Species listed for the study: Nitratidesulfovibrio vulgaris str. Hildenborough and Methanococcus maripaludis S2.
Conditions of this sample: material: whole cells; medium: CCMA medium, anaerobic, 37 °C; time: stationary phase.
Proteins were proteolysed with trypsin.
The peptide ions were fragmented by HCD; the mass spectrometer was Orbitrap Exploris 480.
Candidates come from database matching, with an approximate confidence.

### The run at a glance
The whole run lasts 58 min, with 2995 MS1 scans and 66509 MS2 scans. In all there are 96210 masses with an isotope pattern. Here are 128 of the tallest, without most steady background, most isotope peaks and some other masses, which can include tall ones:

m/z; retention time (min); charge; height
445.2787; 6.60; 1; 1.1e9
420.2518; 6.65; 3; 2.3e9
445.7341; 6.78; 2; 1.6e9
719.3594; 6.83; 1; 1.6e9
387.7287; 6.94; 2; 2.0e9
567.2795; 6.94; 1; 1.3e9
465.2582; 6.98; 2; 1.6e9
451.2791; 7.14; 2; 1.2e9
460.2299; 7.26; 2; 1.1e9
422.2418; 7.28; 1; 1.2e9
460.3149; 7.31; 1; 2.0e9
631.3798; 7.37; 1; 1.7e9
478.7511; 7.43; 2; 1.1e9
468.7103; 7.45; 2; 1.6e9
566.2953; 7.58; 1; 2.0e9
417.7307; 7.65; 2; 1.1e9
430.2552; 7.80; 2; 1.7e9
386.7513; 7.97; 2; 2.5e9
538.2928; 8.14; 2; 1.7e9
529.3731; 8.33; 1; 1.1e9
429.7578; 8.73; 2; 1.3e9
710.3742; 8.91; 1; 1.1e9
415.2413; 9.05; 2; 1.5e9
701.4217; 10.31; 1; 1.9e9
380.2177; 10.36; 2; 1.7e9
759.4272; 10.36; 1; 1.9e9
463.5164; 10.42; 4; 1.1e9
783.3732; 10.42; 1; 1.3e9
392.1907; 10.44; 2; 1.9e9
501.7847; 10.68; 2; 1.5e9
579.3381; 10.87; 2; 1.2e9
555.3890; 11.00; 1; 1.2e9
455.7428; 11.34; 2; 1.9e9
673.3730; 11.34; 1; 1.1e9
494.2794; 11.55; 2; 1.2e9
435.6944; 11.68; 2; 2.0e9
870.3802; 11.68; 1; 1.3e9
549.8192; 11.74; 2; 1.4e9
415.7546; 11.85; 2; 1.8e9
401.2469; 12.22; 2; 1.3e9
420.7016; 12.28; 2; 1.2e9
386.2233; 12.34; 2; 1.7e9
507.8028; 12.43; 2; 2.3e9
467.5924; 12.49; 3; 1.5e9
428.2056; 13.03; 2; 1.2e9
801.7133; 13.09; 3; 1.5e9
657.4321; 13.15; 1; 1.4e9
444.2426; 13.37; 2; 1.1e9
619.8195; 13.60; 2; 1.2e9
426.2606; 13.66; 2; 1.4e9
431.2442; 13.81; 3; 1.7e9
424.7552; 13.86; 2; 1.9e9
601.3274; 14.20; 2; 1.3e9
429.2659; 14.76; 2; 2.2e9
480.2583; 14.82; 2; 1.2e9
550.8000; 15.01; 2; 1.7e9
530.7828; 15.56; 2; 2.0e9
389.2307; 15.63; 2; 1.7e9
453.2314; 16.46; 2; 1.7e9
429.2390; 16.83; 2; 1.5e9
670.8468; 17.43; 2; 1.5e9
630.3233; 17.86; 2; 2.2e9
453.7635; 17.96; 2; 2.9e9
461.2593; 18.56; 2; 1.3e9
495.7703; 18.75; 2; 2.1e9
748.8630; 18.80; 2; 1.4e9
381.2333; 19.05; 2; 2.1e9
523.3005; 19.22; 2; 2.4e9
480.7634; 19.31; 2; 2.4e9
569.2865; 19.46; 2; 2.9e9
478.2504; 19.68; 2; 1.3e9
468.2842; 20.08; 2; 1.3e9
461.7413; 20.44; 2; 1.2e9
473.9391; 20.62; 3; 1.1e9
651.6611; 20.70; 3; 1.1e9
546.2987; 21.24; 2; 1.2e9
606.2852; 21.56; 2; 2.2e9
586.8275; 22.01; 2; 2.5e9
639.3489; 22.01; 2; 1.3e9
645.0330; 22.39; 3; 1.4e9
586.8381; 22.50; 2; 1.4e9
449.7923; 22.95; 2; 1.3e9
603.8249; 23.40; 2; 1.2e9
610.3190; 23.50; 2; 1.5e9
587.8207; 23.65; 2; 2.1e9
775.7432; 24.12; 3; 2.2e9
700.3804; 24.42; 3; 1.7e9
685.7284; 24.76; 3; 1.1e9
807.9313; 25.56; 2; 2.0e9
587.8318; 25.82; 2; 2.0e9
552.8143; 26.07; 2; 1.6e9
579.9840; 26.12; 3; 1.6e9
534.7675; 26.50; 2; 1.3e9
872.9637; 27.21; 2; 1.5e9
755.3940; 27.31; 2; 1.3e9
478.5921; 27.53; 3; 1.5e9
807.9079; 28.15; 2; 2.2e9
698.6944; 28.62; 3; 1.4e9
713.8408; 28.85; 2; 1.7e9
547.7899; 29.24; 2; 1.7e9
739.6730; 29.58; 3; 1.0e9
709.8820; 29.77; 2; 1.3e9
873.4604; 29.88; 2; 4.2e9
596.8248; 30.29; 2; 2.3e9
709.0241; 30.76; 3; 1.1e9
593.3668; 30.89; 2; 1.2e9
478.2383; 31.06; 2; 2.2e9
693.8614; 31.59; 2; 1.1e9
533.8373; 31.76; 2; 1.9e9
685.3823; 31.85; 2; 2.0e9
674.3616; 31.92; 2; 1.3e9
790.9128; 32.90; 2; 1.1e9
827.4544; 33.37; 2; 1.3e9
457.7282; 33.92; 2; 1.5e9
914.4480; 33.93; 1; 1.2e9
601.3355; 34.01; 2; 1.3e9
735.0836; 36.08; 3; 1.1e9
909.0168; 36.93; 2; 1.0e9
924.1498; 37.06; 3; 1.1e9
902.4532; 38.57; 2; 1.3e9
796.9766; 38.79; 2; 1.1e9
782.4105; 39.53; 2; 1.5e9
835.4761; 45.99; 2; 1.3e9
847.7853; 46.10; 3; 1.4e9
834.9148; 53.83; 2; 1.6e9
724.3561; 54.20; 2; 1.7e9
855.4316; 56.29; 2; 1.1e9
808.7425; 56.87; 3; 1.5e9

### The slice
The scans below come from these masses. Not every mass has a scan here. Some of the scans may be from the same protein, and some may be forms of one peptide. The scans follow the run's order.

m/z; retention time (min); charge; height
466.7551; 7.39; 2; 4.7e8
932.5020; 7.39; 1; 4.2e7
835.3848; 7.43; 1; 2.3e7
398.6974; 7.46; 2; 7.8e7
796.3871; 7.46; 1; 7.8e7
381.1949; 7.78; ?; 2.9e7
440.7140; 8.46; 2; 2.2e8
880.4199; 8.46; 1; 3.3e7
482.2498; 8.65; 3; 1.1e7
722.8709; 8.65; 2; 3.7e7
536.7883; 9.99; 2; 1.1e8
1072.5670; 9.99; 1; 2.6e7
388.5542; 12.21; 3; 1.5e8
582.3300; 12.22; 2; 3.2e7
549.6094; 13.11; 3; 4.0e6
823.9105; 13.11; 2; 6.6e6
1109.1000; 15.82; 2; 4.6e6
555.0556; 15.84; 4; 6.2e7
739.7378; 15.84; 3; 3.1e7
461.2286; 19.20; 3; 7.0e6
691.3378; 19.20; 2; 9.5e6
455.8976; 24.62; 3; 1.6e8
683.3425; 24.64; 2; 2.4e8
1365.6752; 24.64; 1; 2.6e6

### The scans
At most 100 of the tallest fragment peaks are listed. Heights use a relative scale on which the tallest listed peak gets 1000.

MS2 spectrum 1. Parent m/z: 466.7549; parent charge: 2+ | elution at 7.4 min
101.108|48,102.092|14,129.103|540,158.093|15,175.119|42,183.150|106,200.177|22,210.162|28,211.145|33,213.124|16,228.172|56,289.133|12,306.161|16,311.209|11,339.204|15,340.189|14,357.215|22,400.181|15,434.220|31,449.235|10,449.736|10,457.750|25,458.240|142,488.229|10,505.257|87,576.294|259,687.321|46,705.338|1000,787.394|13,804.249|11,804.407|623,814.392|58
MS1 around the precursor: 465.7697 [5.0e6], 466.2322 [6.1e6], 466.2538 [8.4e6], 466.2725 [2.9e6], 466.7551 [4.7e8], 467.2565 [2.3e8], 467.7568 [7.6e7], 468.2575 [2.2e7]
Sequence: KVEAAQMR (prob. 99%)
Source protein: Outer membrane protein OmpH, putative (DVU_2370, Q729I1, Nitratidesulfovibrio vulgaris)
Matched peaks: a1 101.108, y1-NH3 158.093, y1 175.119, a2 200.177, b2-H2O 210.162, b2-NH3 211.145, b2 228.172, y2-NH3 289.133, y2 306.161, b3-H2O 339.204, b3-NH3 340.189, b3 357.215, int EAAQ 400.181, y3 434.220, parent-H2O 2+ 457.750, parent-NH3 2+ 458.240, y4-NH3 488.229, y4 505.257, y5 576.294, y6-H2O 687.321, y6 705.338, y7 804.407

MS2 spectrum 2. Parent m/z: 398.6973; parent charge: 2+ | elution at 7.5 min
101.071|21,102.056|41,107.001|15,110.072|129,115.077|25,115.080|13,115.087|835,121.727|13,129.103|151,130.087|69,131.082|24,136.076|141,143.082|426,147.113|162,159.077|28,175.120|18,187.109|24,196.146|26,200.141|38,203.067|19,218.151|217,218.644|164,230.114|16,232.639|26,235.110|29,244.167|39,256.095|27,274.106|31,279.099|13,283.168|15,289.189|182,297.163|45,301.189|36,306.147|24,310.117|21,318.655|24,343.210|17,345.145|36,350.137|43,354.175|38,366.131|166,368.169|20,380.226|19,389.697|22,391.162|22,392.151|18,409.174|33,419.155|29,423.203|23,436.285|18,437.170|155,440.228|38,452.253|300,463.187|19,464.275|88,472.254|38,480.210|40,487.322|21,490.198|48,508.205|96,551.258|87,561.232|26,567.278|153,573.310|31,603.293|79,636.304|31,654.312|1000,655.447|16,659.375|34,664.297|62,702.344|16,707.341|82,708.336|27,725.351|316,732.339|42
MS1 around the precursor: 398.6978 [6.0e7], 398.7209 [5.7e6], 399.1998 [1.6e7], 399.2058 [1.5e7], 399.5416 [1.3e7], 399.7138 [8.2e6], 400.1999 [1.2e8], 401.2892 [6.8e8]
Sequence: AASDYAAK (prob. 99%)
Source protein: Outer membrane protein OmpH, putative (DVU_2370, Q729I1, Nitratidesulfovibrio vulgaris)
Matched peaks: a2 115.087, y1-H2O 129.103, y1-NH3 130.087, int AS-CO 131.082, immonium Y 136.076, b2 143.082, y1 147.113, int AS 159.077, y2-H2O 200.141, int SD 203.067, y2 218.151, b3 230.114, int YA 235.110, int ASD-H2O 256.095, int ASD 274.106, int DY 279.099, y3 289.189, int YAA 306.147, y6-H2O 2+ 318.655, b4 345.145, int DYA 350.137, y7-H2O 2+ 354.175, int SDY 366.131, parent-H2O 2+ 389.697, int ASDY 437.170, y4 452.253, a5 480.210, b5-H2O 490.198, b5 508.205, b6-H2O 561.232, y5 567.278, y6-H2O 636.304, y6 654.312, y7-H2O 707.341, y7 725.351

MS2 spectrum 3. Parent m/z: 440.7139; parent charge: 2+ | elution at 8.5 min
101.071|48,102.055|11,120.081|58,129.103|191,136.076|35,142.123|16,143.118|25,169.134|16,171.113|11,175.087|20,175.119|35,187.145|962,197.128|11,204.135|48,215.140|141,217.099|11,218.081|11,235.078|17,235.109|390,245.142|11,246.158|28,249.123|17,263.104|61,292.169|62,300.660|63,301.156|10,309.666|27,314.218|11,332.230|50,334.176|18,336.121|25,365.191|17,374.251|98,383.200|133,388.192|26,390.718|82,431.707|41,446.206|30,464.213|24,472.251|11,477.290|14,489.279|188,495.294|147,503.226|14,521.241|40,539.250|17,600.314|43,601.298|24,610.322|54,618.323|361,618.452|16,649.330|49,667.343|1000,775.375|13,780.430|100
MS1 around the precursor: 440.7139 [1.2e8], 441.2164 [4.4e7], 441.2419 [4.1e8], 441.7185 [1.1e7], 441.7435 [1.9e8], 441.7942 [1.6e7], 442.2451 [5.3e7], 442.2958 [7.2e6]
Sequence: DFEDKAR (prob. 99%)
Source protein: Outer membrane protein OmpH, putative (DVU_2370, Q729I1, Nitratidesulfovibrio vulgaris)
Matched peaks: immonium E 102.055, immonium F 120.081, y1 175.119, a2 235.109, y4 2+ 245.142, y2 246.158, b2 263.104, y5-H2O 2+ 300.660, y5 2+ 309.666, y3 374.251, y6 2+ 383.200, parent-H2O 2+ 431.707, y4-NH3 472.251, y4 489.279, y5-H2O 600.314, y5-NH3 601.298, y5 618.323
Further peaks fit a co-eluting peptide: TLGDYKGK, charge 2, m/z 441.24; its peaks: y2 204.135, b2 215.140, y3 332.230, y4 495.294, y5 610.322, y6 667.343, y7 780.430

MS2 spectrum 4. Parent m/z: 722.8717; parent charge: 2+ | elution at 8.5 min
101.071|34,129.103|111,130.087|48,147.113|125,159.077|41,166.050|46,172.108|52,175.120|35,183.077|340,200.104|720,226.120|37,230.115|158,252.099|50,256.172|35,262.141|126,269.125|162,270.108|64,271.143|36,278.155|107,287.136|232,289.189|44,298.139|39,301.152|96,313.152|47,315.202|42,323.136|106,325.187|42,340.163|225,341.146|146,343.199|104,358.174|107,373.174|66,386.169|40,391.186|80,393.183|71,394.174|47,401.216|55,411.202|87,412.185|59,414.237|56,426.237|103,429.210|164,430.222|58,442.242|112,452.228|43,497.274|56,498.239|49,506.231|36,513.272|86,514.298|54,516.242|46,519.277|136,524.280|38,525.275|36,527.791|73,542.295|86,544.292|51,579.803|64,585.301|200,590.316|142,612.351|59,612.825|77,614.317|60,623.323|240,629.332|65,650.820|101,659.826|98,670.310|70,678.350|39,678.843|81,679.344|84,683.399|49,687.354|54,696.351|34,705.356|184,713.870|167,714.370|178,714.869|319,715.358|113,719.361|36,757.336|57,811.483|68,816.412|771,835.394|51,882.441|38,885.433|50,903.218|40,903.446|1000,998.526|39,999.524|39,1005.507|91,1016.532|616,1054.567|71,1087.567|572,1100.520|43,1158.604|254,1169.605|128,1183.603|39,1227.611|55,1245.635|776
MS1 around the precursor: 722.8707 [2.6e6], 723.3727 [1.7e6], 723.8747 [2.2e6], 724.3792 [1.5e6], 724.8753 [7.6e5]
Sequence: AQSAALSPEAKEDK (prob. 99%)
Source protein: Outer membrane protein OmpH, putative (DVU_2370, Q729I1, Nitratidesulfovibrio vulgaris)
Matched peaks: immonium Q 101.071, y1-H2O 129.103, y1-NH3 130.087, y1 147.113, int SA 159.077, a2 172.108, b2-NH3 183.077, b2 200.104, int SAA 230.115, y2 262.141, b3-H2O 269.125, b3-NH3 270.108, b3 287.136, int PEA 298.139, b4-H2O 340.163, b4-NH3 341.146, int SAAL 343.199, b4 358.174, y3-H2O 373.174, y3 391.186, a5 401.216, b5-H2O 411.202, b5-NH3 412.185, int PEAK 426.237, b5 429.210, y8 2+ 452.228, a6 514.298, y4 519.277, b6-H2O 524.280, b6-NH3 525.275, b6 542.295, y10 2+ 544.292, y11 2+ 579.803, y5 590.316, y12-H2O 2+ 614.317, y12 2+ 623.323, b7 629.332, int PEAKED 670.310, y13-H2O 2+ 678.350, y13-NH3 2+ 678.843, y13-NH3 2+ isotope 679.344, y13 2+ 687.354, parent-H2O 2+ 713.870, parent-H2O 2+ isotope 714.370, y6 719.361, y7 816.412, y8-H2O 885.433, y8 903.446, y9-H2O 998.526, y9-H2O isotope 999.524, y9 1016.532, b11 1054.567, y10 1087.567, y11 1158.604, b12 1183.603, y12-H2O 1227.611, y12 1245.635

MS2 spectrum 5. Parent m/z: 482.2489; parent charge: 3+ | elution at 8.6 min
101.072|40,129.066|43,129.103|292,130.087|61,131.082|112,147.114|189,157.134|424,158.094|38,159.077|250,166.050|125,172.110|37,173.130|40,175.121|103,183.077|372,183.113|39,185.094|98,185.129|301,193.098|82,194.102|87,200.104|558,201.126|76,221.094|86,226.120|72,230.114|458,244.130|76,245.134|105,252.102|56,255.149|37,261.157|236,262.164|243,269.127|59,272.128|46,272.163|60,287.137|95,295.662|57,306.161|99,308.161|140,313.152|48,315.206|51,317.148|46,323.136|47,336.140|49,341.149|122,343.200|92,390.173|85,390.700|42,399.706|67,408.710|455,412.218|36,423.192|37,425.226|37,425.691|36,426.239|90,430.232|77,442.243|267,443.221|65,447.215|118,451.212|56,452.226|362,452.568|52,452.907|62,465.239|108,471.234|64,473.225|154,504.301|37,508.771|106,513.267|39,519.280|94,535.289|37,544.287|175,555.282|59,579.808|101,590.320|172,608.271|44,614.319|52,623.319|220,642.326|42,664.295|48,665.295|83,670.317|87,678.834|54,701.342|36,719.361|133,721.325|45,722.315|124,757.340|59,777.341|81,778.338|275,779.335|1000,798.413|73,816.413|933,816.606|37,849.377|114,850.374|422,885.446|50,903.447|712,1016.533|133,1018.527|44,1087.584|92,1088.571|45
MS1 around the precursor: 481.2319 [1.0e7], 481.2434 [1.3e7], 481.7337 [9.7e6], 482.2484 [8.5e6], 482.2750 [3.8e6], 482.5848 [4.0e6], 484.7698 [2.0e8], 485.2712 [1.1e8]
The same neutral mass as scan 4, in a different charge state and at about the same time. The peaks in common include that scan's y6, y7, y8, y8 2+, y9, y10 2+, y11 2+ and y12 2+.
Sequence: AQSAALSPEAKEDK (prob. 99%)
Source protein: Outer membrane protein OmpH, putative (DVU_2370, Q729I1, Nitratidesulfovibrio vulgaris)
Matched peaks: immonium Q 101.072, y1-H2O 129.103, y1-NH3 130.087, int SA-CO 131.082, y1 147.114, int AL-CO 157.134, int SA 159.077, a2 172.110, int LS-CO 173.130, b2-NH3 183.077, int LS-H2O 183.113, int SP 185.094, int AL 185.129, b2 200.104, int LS 201.126, int SAA 230.114, y2-H2O 244.130, b3-H2O 269.127, int ALS 272.163, b3 287.137, y5 2+ 295.662, b4-NH3 341.149, int SAAL 343.200, y7-H2O 2+ 399.706, y7 2+ 408.710, int PEAK 426.239, y8-H2O 2+ 443.221, y8 2+ 452.226, y9 2+ 508.771, y4 519.280, y10-H2O 2+ 535.289, y10 2+ 544.287, int PEAKE 555.282, y11 2+ 579.808, y5 590.320, y12-H2O 2+ 614.319, y12 2+ 623.319, y13-NH3 2+ 678.834, y6-H2O 701.342, y6 719.361, y7-H2O 798.413, y7 816.413, y8-H2O 885.446, y8 903.447, y9 1016.533

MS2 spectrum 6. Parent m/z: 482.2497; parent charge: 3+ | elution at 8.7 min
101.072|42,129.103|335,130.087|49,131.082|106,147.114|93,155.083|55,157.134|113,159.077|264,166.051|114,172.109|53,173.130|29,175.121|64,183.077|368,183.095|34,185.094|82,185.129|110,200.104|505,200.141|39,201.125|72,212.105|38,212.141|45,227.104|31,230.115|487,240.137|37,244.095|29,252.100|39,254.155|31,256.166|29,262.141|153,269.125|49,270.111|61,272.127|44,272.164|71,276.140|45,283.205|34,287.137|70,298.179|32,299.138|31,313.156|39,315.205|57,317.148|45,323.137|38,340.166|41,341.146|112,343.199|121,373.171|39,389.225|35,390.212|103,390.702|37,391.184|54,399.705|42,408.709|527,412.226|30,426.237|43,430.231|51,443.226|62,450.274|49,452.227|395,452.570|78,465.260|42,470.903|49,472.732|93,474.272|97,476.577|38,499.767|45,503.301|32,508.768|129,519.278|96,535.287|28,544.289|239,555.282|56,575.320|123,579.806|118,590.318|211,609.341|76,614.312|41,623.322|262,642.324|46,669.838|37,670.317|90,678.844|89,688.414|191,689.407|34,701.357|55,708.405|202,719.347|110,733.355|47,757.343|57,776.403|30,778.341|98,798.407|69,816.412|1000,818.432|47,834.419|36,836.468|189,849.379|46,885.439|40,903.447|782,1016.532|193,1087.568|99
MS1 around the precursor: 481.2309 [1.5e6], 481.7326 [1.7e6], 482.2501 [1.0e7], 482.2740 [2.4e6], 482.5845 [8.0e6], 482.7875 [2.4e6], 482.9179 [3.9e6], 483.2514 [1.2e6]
Same neutral mass as scan 4, in a different charge state and at about the same time. The peaks in common include scan 4's y7, y8, y8 2+, y9, y10, y10 2+, y11 2+ and y12 2+.
Sequence: AQSAALSPEAKEDK (prob. 99%)
Source protein: Outer membrane protein OmpH, putative (DVU_2370, Q729I1, Nitratidesulfovibrio vulgaris)
Matched peaks: immonium Q 101.072, y1-H2O 129.103, y1-NH3 130.087, int SA-CO 131.082, y1 147.114, int AL-CO 157.134, int SA 159.077, a2 172.109, int LS-CO 173.130, b2-NH3 183.077, int SP 185.094, int AL 185.129, b2 200.104, int AK 200.141, int LS 201.125, int SAA-H2O 212.105, int PE 227.104, int SAA 230.115, int AAL 256.166, y2 262.141, b3-H2O 269.125, b3-NH3 270.111, int ALS 272.164, b3 287.137, int LSP 298.179, b4-H2O 340.166, b4-NH3 341.146, int SAAL 343.199, y3-H2O 373.171, y3 391.184, y7-H2O 2+ 399.705, y7 2+ 408.709, int PEAK 426.237, y8-H2O 2+ 443.226, y8 2+ 452.227, parent-NH3 3+ 476.577, y9-H2O 2+ 499.767, y9 2+ 508.768, y4 519.278, y10-H2O 2+ 535.287, y10 2+ 544.289, int PEAKE 555.282, y11 2+ 579.806, y5 590.318, y12-H2O 2+ 614.312, y12 2+ 623.322, y13-NH3 2+ 678.844, y7-H2O 798.407, y7 816.412, y8-H2O 885.439, y8 903.447, y9 1016.532, y10 1087.568

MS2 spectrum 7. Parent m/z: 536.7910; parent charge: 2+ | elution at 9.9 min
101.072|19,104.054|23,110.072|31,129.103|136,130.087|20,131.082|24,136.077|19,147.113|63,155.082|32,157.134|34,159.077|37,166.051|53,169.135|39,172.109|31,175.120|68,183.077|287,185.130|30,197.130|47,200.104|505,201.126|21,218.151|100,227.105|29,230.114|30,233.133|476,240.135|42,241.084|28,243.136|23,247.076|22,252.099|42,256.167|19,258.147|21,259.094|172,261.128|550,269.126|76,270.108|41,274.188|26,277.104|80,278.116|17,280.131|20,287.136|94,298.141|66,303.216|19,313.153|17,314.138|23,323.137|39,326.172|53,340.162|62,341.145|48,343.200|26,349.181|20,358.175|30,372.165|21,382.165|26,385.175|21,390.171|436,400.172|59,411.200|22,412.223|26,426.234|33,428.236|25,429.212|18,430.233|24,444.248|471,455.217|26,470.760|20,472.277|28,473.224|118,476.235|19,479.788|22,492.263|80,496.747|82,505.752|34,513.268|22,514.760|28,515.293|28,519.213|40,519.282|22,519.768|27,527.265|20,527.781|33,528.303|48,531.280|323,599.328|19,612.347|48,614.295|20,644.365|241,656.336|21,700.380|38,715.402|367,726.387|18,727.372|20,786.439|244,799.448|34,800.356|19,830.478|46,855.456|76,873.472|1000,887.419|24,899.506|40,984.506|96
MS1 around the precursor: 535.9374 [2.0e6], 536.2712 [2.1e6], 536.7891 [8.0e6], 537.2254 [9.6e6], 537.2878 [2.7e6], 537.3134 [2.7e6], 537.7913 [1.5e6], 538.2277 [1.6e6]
Compared with scan 5, the neutral mass is about 372.16 Da lighter. The peaks in common include scan 5's b2, b3 and y1. Shifted by that mass: scan 5's y7 to 444.248 (y4 here), y8 to 531.280 (y5 here), y9 to 644.365 (y6 here).
Sequence: AQSAALSPEAK (prob. 99%)
Source protein: Outer membrane protein OmpH, putative (DVU_2370, Q729I1, Nitratidesulfovibrio vulgaris)
Matched peaks: immonium Q 101.072, y1-H2O 129.103, y1-NH3 130.087, int SA-CO 131.082, y1 147.113, int AL-CO 157.134, int SA 159.077, a2 172.109, b2-NH3 183.077, int AL 185.130, b2 200.104, y2-NH3 201.126, y2 218.151, int PE 227.105, int SAA 230.114, int AAL 256.167, b3-H2O 269.126, b3-NH3 270.108, int PEA-H2O 280.131, b3 287.136, int PEA 298.141, int SPE 314.138, b4-H2O 340.162, b4-NH3 341.145, int SAAL 343.200, b4 358.175, int SPEA 385.175, b5-H2O 411.200, y4-H2O 426.234, y9-H2O 2+ 428.236, b5 429.212, y4 444.248, y10-H2O 2+ 492.263, y5-H2O 513.268, parent-H2O 2+ 527.781, y5 531.280, y6 644.365, y7 715.402, b8 726.387, y8 786.439, y9-H2O 855.456, y9 873.472, y10-NH3 984.506

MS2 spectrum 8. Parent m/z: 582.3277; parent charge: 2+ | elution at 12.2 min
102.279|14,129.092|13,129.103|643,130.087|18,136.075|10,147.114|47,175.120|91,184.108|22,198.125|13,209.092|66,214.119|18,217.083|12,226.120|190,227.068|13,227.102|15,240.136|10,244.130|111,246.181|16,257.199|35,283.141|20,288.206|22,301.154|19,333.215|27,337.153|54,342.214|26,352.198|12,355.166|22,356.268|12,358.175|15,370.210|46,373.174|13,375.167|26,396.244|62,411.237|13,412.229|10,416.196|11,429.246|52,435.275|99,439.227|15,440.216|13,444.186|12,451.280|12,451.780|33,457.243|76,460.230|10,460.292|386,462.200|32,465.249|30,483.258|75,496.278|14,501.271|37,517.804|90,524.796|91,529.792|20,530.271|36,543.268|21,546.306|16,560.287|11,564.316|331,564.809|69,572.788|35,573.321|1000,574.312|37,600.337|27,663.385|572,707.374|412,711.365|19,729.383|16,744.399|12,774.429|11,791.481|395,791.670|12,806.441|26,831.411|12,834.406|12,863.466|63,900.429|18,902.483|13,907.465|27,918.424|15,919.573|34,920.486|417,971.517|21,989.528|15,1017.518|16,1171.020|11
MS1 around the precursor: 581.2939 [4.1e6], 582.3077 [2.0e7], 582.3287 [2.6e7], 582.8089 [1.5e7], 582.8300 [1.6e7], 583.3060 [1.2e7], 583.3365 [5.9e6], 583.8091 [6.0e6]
Sequence: EDKKVEFIR (prob. 99%)
Source protein: Outer membrane protein OmpH, putative (DVU_2370, Q729I1, Nitratidesulfovibrio vulgaris)
Matched peaks: y1 175.120, a2 217.083, b2-H2O 227.068, int KK 257.199, y2 288.206, b3-H2O 355.166, int KKV 356.268, b3 373.174, y6 2+ 396.244, y3 435.275, y7-NH3 2+ 451.780, y7 2+ 460.292, b4-H2O 483.258, b4 501.271, y8 2+ 517.804, y4-H2O 546.306, y4 564.316, parent-H2O 2+ 573.321, b5 600.337, y5 663.385, b6-H2O 711.365, b6 729.383, y6 791.481, y7 919.573, b8-H2O 971.517, b8 989.528
Further peaks fit a co-eluting peptide: DKGGVPNYSVK, charge 2, m/z 582.31; its peaks: y1 147.114, b2 244.130, y2 246.181, b3 301.154, y3 333.215, b4 358.175, b5 457.243, y4 496.278, y6 707.374, y7 806.441, y8 863.466, y9 920.486

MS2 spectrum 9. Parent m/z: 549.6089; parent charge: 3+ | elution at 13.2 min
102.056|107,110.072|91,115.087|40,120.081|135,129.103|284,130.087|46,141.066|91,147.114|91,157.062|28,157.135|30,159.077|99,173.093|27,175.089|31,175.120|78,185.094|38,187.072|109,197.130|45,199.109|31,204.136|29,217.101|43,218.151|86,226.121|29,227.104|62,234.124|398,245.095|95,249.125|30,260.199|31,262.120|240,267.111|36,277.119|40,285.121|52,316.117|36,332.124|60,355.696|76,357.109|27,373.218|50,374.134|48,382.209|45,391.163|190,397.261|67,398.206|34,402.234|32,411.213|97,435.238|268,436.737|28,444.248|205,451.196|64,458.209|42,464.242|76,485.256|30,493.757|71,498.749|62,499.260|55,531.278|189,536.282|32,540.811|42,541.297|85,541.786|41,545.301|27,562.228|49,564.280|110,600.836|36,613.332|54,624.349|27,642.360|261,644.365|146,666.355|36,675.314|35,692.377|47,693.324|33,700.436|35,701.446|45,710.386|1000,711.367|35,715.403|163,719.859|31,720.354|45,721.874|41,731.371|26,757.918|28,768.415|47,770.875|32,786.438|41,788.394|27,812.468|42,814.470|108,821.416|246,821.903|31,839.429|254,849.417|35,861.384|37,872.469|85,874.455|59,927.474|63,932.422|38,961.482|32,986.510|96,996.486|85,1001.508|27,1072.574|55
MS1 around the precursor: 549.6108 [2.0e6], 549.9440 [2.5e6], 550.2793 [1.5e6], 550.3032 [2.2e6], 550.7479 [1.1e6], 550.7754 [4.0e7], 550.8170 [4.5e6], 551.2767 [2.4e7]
Compared with scan 7, the neutral mass is about 574.24 Da heavier. The peaks in common include scan 7's y1, y2, y4, y5, y6, y7 and y8. Shifted by that mass: scan 7's b3 to 861.384 (b8 here), b4 to 932.422 (b9 here).
Sequence: ADEMKAQSAALSPEAK (prob. 99%)
Source protein: Outer membrane protein OmpH, putative (DVU_2370, Q729I1, Nitratidesulfovibrio vulgaris)
Matched peaks: immonium E 102.056, y1-H2O 129.103, y1-NH3 130.087, y1 147.114, a2 159.077, b2 187.072, y2 218.151, b3 316.117, y4 444.248, y5 531.278, y12 2+ 600.836, y6 644.365, y13 2+ 666.355, y7 715.403, y14-H2O 2+ 721.874, y8 786.438, y15 2+ 788.394, b8 861.384, b9 932.422, y11 1072.574

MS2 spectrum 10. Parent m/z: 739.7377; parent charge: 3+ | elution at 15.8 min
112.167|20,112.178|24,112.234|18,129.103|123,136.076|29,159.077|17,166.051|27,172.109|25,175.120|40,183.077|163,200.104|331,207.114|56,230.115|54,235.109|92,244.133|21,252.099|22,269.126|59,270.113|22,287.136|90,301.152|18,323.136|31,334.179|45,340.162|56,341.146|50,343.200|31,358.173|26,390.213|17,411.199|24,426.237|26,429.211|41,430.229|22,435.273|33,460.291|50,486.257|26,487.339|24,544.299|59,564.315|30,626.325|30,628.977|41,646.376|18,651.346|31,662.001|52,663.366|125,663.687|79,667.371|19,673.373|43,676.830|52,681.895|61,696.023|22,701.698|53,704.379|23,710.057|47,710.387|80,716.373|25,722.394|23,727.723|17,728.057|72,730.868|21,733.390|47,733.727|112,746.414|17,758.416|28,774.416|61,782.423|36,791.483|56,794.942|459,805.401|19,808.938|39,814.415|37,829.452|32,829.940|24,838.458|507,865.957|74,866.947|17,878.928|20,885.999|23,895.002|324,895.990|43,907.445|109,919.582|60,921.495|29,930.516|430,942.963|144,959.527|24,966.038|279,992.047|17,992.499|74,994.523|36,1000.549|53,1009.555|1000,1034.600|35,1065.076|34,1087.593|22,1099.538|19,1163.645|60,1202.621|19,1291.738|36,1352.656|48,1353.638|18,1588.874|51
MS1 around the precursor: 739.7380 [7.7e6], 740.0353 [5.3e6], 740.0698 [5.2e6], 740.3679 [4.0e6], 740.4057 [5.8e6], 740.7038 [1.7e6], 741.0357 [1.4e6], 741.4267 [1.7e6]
Compared with scan 4, this peptide measures about 772.46 Da heavier. Recurring here: that scan's b2, b3, b4 and b5. Moved by the same mass: scan 4's y1 to 919.582 (y7 here), y2 to 1034.600 (y8 here), y3 to 1163.645 (y9 here), y4 to 1291.738 (y10 here), y7 to 1588.874 (y13 here).
Sequence: AQSAALSPEAKEDKKVEFIR (prob. 99%)
Source protein: Outer membrane protein OmpH, putative (DVU_2370, Q729I1, Nitratidesulfovibrio vulgaris)
Matched peaks: int SA 159.077, a2 172.109, y1 175.120, b2-NH3 183.077, b2 200.104, int SAA 230.115, b3-H2O 269.126, b3-NH3 270.113, b3 287.136, b4-H2O 340.162, b4-NH3 341.146, int SAAL 343.200, b4 358.173, b5-H2O 411.199, int PEAK 426.237, b5 429.211, y3 435.273, y7 2+ 460.291, y4 564.315, y10 2+ 646.376, y11-NH3 2+ 673.373, y11 2+ 681.895, parent-H2O 3+ 733.727, y12 2+ 746.414, y6 791.483, y13 2+ 794.942, y14-H2O 2+ 829.452, y14-NH3 2+ 829.940, y14 2+ 838.458, y15-H2O 2+ 885.999, y15 2+ 895.002, y7 919.582, y16 2+ 930.516, y17 2+ 966.038, y18-H2O 2+ 1000.549, y18 2+ 1009.555, y8 1034.600, y19-NH3 2+ 1065.076, y9 1163.645, y10 1291.738, y13 1588.874

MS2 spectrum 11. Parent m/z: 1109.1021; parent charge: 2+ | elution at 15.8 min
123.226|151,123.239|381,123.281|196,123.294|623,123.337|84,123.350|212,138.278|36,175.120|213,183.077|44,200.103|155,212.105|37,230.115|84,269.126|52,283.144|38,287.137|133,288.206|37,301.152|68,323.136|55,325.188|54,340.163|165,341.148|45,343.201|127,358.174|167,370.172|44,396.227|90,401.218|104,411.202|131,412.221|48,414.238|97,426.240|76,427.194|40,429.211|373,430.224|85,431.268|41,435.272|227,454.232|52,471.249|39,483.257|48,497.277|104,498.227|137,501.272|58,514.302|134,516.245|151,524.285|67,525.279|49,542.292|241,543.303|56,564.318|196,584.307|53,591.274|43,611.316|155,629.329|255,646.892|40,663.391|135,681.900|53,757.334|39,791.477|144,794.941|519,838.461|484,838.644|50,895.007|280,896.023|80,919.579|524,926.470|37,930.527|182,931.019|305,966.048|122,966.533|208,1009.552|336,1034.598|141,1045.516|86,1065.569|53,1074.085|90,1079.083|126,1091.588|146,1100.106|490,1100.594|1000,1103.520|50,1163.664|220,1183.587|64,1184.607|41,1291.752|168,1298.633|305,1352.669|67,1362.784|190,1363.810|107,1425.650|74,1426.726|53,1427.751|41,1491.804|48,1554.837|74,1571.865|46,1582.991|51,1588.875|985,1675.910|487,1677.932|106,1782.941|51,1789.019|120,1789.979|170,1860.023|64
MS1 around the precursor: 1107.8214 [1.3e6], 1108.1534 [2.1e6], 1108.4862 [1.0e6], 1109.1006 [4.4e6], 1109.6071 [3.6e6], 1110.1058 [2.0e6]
The same neutral mass as scan 10, at another charge and at about the same time. Recurring here: that scan's y11 2+, y13, y13 2+, y14 2+, y15 2+, y16 2+, y17 2+ and y18 2+.
Sequence: AQSAALSPEAKEDKKVEFIR (prob. 99%)
Source protein: Outer membrane protein OmpH, putative (DVU_2370, Q729I1, Nitratidesulfovibrio vulgaris)
Matched peaks: y1 175.120, b2-NH3 183.077, b2 200.103, int SAA-H2O 212.105, int SAA 230.115, b3-H2O 269.126, b3 287.137, y2 288.206, b4-H2O 340.163, b4-NH3 341.148, int SAAL 343.201, b4 358.174, a5 401.218, b5-H2O 411.202, int PEAK 426.240, b5 429.211, y3 435.272, int KEDK 501.272, a6 514.302, b6-H2O 524.285, b6-NH3 525.279, b6 542.292, y4 564.318, b7-H2O 611.316, b7 629.329, y5 663.391, y11 2+ 681.900, y6 791.477, y13 2+ 794.941, y14 2+ 838.461, y15 2+ 895.007, y7 919.579, b10 926.470, y16 2+ 930.527, y17 2+ 966.048, y18 2+ 1009.552, y8 1034.598, parent-H2O 2+ 1100.106, parent-NH3 2+ 1100.594, y9 1163.664, b12 1183.587, y10 1291.752, b13 1298.633, y11 1362.784, b14 1426.726, y12 1491.804, b15 1554.837, y13-NH3 1571.865, y13 1588.875, y14 1675.910, b17 1782.941, y15 1789.019, y16 1860.023

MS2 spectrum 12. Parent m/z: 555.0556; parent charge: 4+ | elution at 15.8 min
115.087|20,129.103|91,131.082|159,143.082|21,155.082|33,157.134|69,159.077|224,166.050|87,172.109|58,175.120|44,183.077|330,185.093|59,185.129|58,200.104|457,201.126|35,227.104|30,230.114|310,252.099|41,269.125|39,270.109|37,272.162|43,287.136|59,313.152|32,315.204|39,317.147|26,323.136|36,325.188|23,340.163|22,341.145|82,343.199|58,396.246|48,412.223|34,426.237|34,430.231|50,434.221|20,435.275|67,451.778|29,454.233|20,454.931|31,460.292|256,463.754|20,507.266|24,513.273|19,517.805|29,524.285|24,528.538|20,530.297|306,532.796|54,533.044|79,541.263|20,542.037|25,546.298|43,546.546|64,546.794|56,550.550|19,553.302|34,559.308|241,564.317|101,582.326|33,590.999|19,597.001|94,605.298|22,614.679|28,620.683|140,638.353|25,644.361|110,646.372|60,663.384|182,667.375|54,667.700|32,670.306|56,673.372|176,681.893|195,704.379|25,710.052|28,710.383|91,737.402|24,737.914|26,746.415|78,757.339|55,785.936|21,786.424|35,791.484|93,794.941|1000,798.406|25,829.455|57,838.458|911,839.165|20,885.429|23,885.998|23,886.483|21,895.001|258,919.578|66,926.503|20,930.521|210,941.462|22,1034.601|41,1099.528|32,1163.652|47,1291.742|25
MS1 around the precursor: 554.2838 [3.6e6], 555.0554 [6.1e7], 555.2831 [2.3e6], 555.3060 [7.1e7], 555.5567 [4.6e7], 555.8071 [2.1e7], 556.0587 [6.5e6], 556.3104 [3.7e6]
Same neutral mass as scan 10, in a different charge state and at about the same time. Recurring here: scan 10's y10, y10 2+, y11 2+, y12 2+, y13 2+, y14 2+, y15 2+ and y16 2+.
Sequence: AQSAALSPEAKEDKKVEFIR (prob. 99%)
Source protein: Outer membrane protein OmpH, putative (DVU_2370, Q729I1, Nitratidesulfovibrio vulgaris)
Matched peaks: int AA-CO 115.087, int SA-CO 131.082, int AA 143.082, int AL-CO 157.134, int SA 159.077, a2 172.109, y1 175.120, b2-NH3 183.077, int SP 185.093, int AL 185.129, b2 200.104, int LS 201.126, int PE 227.104, int SAA 230.114, b3-H2O 269.125, b3-NH3 270.109, int ALS 272.162, b3 287.136, b4-H2O 340.163, b4-NH3 341.145, int SAAL 343.199, y6 2+ 396.246, int PEAK 426.237, y3 435.275, y7-NH3 2+ 451.778, y11 3+ 454.931, y7 2+ 460.292, y8 2+ 517.805, b6-H2O 524.285, y13 3+ 530.297, parent-H2O 4+ 550.550, y14 3+ 559.308, y4 564.317, y9 2+ 582.326, y15 3+ 597.001, y16 3+ 620.683, y17 3+ 644.361, y10 2+ 646.372, y5 663.384, int PEAKED 670.306, y18 3+ 673.372, y11 2+ 681.893, y12-H2O 2+ 737.402, y12 2+ 746.415, y13-H2O 2+ 785.936, y13-NH3 2+ 786.424, y6 791.484, y13 2+ 794.941, y14-H2O 2+ 829.455, y14 2+ 838.458, y15-H2O 2+ 885.998, y15-NH3 2+ 886.483, y15 2+ 895.001, y7 919.578, y16 2+ 930.521, y8 1034.601, y9 1163.652, y10 1291.742

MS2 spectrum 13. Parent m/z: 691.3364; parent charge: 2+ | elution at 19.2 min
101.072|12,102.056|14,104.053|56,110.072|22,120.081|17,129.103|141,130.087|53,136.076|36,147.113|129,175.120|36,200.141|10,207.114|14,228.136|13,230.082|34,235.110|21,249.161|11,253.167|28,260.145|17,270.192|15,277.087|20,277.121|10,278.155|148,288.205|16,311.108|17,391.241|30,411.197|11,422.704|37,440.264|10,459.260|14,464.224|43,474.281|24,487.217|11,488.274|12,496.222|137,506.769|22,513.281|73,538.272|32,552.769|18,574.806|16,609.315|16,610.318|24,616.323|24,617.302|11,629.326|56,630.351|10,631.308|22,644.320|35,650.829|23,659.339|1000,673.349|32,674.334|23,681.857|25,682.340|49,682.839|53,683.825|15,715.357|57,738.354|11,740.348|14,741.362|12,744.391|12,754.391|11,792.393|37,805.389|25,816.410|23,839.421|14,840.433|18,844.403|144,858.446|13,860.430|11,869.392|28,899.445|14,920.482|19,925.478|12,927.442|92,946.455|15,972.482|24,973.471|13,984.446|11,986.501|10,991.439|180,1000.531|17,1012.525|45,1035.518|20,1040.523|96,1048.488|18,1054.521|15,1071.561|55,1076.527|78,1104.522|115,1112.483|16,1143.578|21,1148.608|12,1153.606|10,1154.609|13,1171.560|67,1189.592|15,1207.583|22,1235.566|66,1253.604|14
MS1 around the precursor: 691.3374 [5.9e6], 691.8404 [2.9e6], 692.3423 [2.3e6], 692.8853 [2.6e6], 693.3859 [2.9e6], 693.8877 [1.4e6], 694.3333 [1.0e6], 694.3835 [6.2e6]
Sequence: IRQDMAEM(ox)IMK (prob. 99%)
Source protein: Outer membrane protein OmpH, putative (DVU_2370, Q729I1, Nitratidesulfovibrio vulgaris)
Matched peaks: immonium Q 101.072, immonium E 102.056, immonium M 104.053, y1-H2O 129.103, y1-NH3 130.087, y1 147.113, b2-NH3 253.167, y2-H2O 260.145, b2 270.192, y2 278.155, y3 391.241, b7 2+ 422.704, b8-H2O 2+ 487.217, b8 2+ 496.222, b4 513.281, y4 538.272, b9 2+ 552.769, a5 616.323, b5 644.320, parent-CH4SO 2+ 659.339, parent-H2O 2+ 682.340, parent-H2O 2+ isotope 682.839, b6 715.357, y6 738.354, a7 816.410, b7 844.403, y7 869.392, b8-CH4SO 927.442, b8 991.439, b9-CH4SO 1040.523, y9-CH4SO 1048.488, a9 1076.527, b9 1104.522, y9 1112.483, b10-CH4SO 1171.560, b10 1235.566

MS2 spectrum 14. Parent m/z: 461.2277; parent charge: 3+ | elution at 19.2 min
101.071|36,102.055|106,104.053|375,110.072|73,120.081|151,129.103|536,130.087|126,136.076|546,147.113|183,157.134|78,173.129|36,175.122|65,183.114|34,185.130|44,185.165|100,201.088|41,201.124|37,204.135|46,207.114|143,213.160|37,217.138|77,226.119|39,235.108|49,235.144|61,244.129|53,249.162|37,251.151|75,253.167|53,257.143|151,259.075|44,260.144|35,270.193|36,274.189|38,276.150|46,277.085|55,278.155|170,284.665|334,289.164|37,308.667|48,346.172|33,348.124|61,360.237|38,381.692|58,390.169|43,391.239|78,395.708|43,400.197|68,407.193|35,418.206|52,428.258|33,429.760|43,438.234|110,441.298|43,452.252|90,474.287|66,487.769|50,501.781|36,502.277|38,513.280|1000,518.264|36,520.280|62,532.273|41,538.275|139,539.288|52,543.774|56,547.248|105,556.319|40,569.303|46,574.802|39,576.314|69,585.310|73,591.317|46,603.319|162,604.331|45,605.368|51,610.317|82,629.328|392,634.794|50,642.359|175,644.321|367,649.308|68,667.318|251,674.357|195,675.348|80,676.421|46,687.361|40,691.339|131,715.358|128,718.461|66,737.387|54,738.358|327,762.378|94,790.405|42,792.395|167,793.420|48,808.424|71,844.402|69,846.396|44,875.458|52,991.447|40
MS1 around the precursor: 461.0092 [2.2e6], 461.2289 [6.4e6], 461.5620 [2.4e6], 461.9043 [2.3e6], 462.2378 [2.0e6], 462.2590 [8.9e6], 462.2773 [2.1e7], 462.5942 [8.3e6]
Same neutral mass as scan 13, at another charge and at about the same time. Recurring here: that scan's b5, b6, b7, y1, y2, y3, y4 and y6.
Sequence: IRQDMAEM(ox)IMK (prob. 99%)
Source protein: Outer membrane protein OmpH, putative (DVU_2370, Q729I1, Nitratidesulfovibrio vulgaris)
Matched peaks: immonium Q 101.071, immonium E 102.055, immonium M 104.053, y1-H2O 129.103, y1-NH3 130.087, y1 147.113, b2-NH3 253.167, b4 2+ 257.143, y2-H2O 260.144, b2 270.193, y2 278.155, int AEM(ox) 348.124, int EM(ox)I 390.169, y3 391.239, int RQD 400.197, b4 513.280, y4 538.275, y5-CH4SO 603.319, y10 2+ 634.794, b5 644.321, y5-H2O 649.308, y5 667.318, y6-CH4SO 674.357, a6 687.361, b6 715.358, y6 738.358, b7 844.402
Further peaks fit a co-eluting peptide: VVHTPAHTEGGLTVLVDTDKGR, charge 5, m/z 461.25; its peaks: y1 175.122, y3 360.237, y5 576.314, y6 691.339, y7 790.405

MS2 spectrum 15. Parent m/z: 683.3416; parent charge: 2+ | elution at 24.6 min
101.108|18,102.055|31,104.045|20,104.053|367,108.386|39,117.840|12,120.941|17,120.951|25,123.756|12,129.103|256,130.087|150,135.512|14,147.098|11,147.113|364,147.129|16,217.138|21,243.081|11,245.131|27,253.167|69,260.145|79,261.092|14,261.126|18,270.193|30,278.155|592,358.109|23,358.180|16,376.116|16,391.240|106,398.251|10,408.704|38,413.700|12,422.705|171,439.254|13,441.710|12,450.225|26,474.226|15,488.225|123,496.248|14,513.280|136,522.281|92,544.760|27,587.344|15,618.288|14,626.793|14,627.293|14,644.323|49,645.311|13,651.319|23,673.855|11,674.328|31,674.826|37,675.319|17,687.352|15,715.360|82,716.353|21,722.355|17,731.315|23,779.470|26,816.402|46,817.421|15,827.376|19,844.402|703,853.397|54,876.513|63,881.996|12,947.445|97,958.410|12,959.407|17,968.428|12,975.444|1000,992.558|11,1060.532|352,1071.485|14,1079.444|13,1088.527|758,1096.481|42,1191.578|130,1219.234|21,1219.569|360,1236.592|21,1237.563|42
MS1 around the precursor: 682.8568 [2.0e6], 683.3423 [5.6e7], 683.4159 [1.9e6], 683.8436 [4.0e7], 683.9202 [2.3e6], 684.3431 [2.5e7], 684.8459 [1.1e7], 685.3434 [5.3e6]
Compared with scan 13, this peptide measures about 15.99 Da lighter. The peaks in common include that scan's b4, b5, b6, b7, b7 2+, y1, y2 and y3. Moved by the same mass, divided by the ion's charge: that scan's b8 to 975.444, b8 2+ to 488.225, b9 to 1088.527, b10 to 1219.569, y4 to 522.281.
Sequence: IRQDMAEMIMK (prob. 99%)
Source protein: Outer membrane protein OmpH, putative (DVU_2370, Q729I1, Nitratidesulfovibrio vulgaris)
Matched peaks: immonium K 101.108, immonium E 102.055, immonium M 104.053, y1-H2O 129.103, y1-NH3 130.087, y1 147.113, int MI-CO 217.138, int EM-H2O 243.081, int MI 245.131, b2-NH3 253.167, y2-H2O 260.145, int EM 261.092, y2-NH3 261.126, b2 270.193, y2 278.155, b6 2+ 358.180, y3 391.240, b3 398.251, b7-H2O 2+ 413.700, b7 2+ 422.705, b8 2+ 488.225, b4-NH3 496.248, b4 513.280, y4 522.281, b9 2+ 544.760, y10-NH3 2+ 618.288, y10 2+ 626.793, b5-NH3 627.293, b5 644.323, y5 651.319, parent-H2O 2+ 674.328, parent-NH3 2+ 674.826, b6 715.360, y6 722.355, a7 816.402, b7-NH3 827.376, b7 844.402, y7 853.397, a8 947.445, b8-NH3 958.410, y8 968.428, b8 975.444, a9 1060.532, b9 1088.527, y9 1096.481, a10 1191.578, b10 1219.569

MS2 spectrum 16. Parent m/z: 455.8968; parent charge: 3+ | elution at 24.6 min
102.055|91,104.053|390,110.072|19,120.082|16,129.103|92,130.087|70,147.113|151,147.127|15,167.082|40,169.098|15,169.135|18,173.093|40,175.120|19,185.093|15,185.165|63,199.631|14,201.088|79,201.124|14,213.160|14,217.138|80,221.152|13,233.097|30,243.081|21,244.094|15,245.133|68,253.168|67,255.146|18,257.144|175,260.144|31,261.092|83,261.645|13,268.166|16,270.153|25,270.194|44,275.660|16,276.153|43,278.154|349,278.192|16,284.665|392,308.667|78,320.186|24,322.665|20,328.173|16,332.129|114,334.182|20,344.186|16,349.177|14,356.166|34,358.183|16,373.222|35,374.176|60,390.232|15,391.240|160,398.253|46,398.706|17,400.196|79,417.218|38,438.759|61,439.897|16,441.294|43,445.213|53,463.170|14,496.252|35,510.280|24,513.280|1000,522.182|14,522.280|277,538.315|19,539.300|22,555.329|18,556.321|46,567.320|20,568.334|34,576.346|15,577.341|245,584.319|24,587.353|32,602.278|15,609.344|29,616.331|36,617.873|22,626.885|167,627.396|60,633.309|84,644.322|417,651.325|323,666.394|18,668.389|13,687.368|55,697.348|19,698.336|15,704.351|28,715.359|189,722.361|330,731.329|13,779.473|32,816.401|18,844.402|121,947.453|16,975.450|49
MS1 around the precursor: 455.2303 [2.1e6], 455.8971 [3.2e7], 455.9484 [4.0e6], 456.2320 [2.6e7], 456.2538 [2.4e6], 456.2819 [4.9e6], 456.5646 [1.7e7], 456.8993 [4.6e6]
Same neutral mass as scan 15, in a different charge state and at about the same time. The peaks in common include scan 15's b7, b8, y1, y2, y3, y4, y5 and y6.
Sequence: IRQDMAEMIMK (prob. 99%)
Source protein: Outer membrane protein OmpH, putative (DVU_2370, Q729I1, Nitratidesulfovibrio vulgaris)
Matched peaks: immonium E 102.055, immonium M 104.053, y1-H2O 129.103, y1-NH3 130.087, y1 147.113, int AE-CO 173.093, b3 2+ 199.631, int AE 201.088, int MI-CO 217.138, int EM-CO 233.097, int EM-H2O 243.081, int QD 244.094, int MI 245.133, b2-NH3 253.168, b4 2+ 257.144, y2-H2O 260.144, int EM 261.092, y4 2+ 261.645, b2 270.194, y2 278.154, b5 2+ 322.665, int MAE 332.129, b6-H2O 2+ 349.177, int EMI-H2O 356.166, b6 2+ 358.183, int EMI 374.176, y3 391.240, b3 398.253, int RQD 400.196, int AEMI 445.213, int MAEM 463.170, b4-NH3 496.252, b4 513.280, y4 522.280, a5 616.331, y5-H2O 633.309, b5 644.322, y5 651.325, a6 687.368, b6-H2O 697.348, b6-NH3 698.336, y6-H2O 704.351, b6 715.359, y6 722.361, b7 844.402, a8 947.453, b8 975.450

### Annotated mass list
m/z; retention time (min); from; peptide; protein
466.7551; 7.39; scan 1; KVEAAQMR; Outer membrane protein OmpH, putative (Q729I1)
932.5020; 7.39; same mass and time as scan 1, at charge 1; KVEAAQMR; Outer membrane protein OmpH, putative (Q729I1)
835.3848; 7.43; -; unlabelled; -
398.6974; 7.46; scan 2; AASDYAAK; Outer membrane protein OmpH, putative (Q729I1)
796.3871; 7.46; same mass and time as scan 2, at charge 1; AASDYAAK; Outer membrane protein OmpH, putative (Q729I1)
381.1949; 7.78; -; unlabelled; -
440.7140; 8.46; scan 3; DFEDKAR; Outer membrane protein OmpH, putative (Q729I1)
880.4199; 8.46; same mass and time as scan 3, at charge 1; DFEDKAR; Outer membrane protein OmpH, putative (Q729I1)
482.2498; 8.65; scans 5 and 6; AQSAALSPEAKEDK; Outer membrane protein OmpH, putative (Q729I1)
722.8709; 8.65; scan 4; AQSAALSPEAKEDK; Outer membrane protein OmpH, putative (Q729I1)
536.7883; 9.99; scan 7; AQSAALSPEAK; Outer membrane protein OmpH, putative (Q729I1)
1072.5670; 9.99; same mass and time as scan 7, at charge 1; AQSAALSPEAK; Outer membrane protein OmpH, putative (Q729I1)
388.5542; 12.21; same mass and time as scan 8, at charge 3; EDKKVEFIR; Outer membrane protein OmpH, putative (Q729I1)
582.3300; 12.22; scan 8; EDKKVEFIR; Outer membrane protein OmpH, putative (Q729I1)
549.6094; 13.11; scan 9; ADEMKAQSAALSPEAK; Outer membrane protein OmpH, putative (Q729I1)
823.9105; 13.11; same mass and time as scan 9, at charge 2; ADEMKAQSAALSPEAK; Outer membrane protein OmpH, putative (Q729I1)
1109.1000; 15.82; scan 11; AQSAALSPEAKEDKKVEFIR; Outer membrane protein OmpH, putative (Q729I1)
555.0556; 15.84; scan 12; AQSAALSPEAKEDKKVEFIR; Outer membrane protein OmpH, putative (Q729I1)
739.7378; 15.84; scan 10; AQSAALSPEAKEDKKVEFIR; Outer membrane protein OmpH, putative (Q729I1)
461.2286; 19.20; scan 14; IRQDMAEM(ox)IMK; Outer membrane protein OmpH, putative (Q729I1)
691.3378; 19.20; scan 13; IRQDMAEM(ox)IMK; Outer membrane protein OmpH, putative (Q729I1)
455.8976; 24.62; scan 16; IRQDMAEMIMK; Outer membrane protein OmpH, putative (Q729I1)
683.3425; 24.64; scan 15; IRQDMAEMIMK; Outer membrane protein OmpH, putative (Q729I1)
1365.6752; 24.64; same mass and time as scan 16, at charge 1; IRQDMAEMIMK; Outer membrane protein OmpH, putative (Q729I1)

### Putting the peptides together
- Scans 1, 2, 3, 4, 5, 6, 7, 8, 9, 10, 11, 12, 13, 14, 15 and 16: 9 peptides of Outer membrane protein OmpH, putative (DVU_2370, Q729I1, Nitratidesulfovibrio vulgaris). These scans cover residues 70-94, 98-104 and 109-135 of its 175 residues.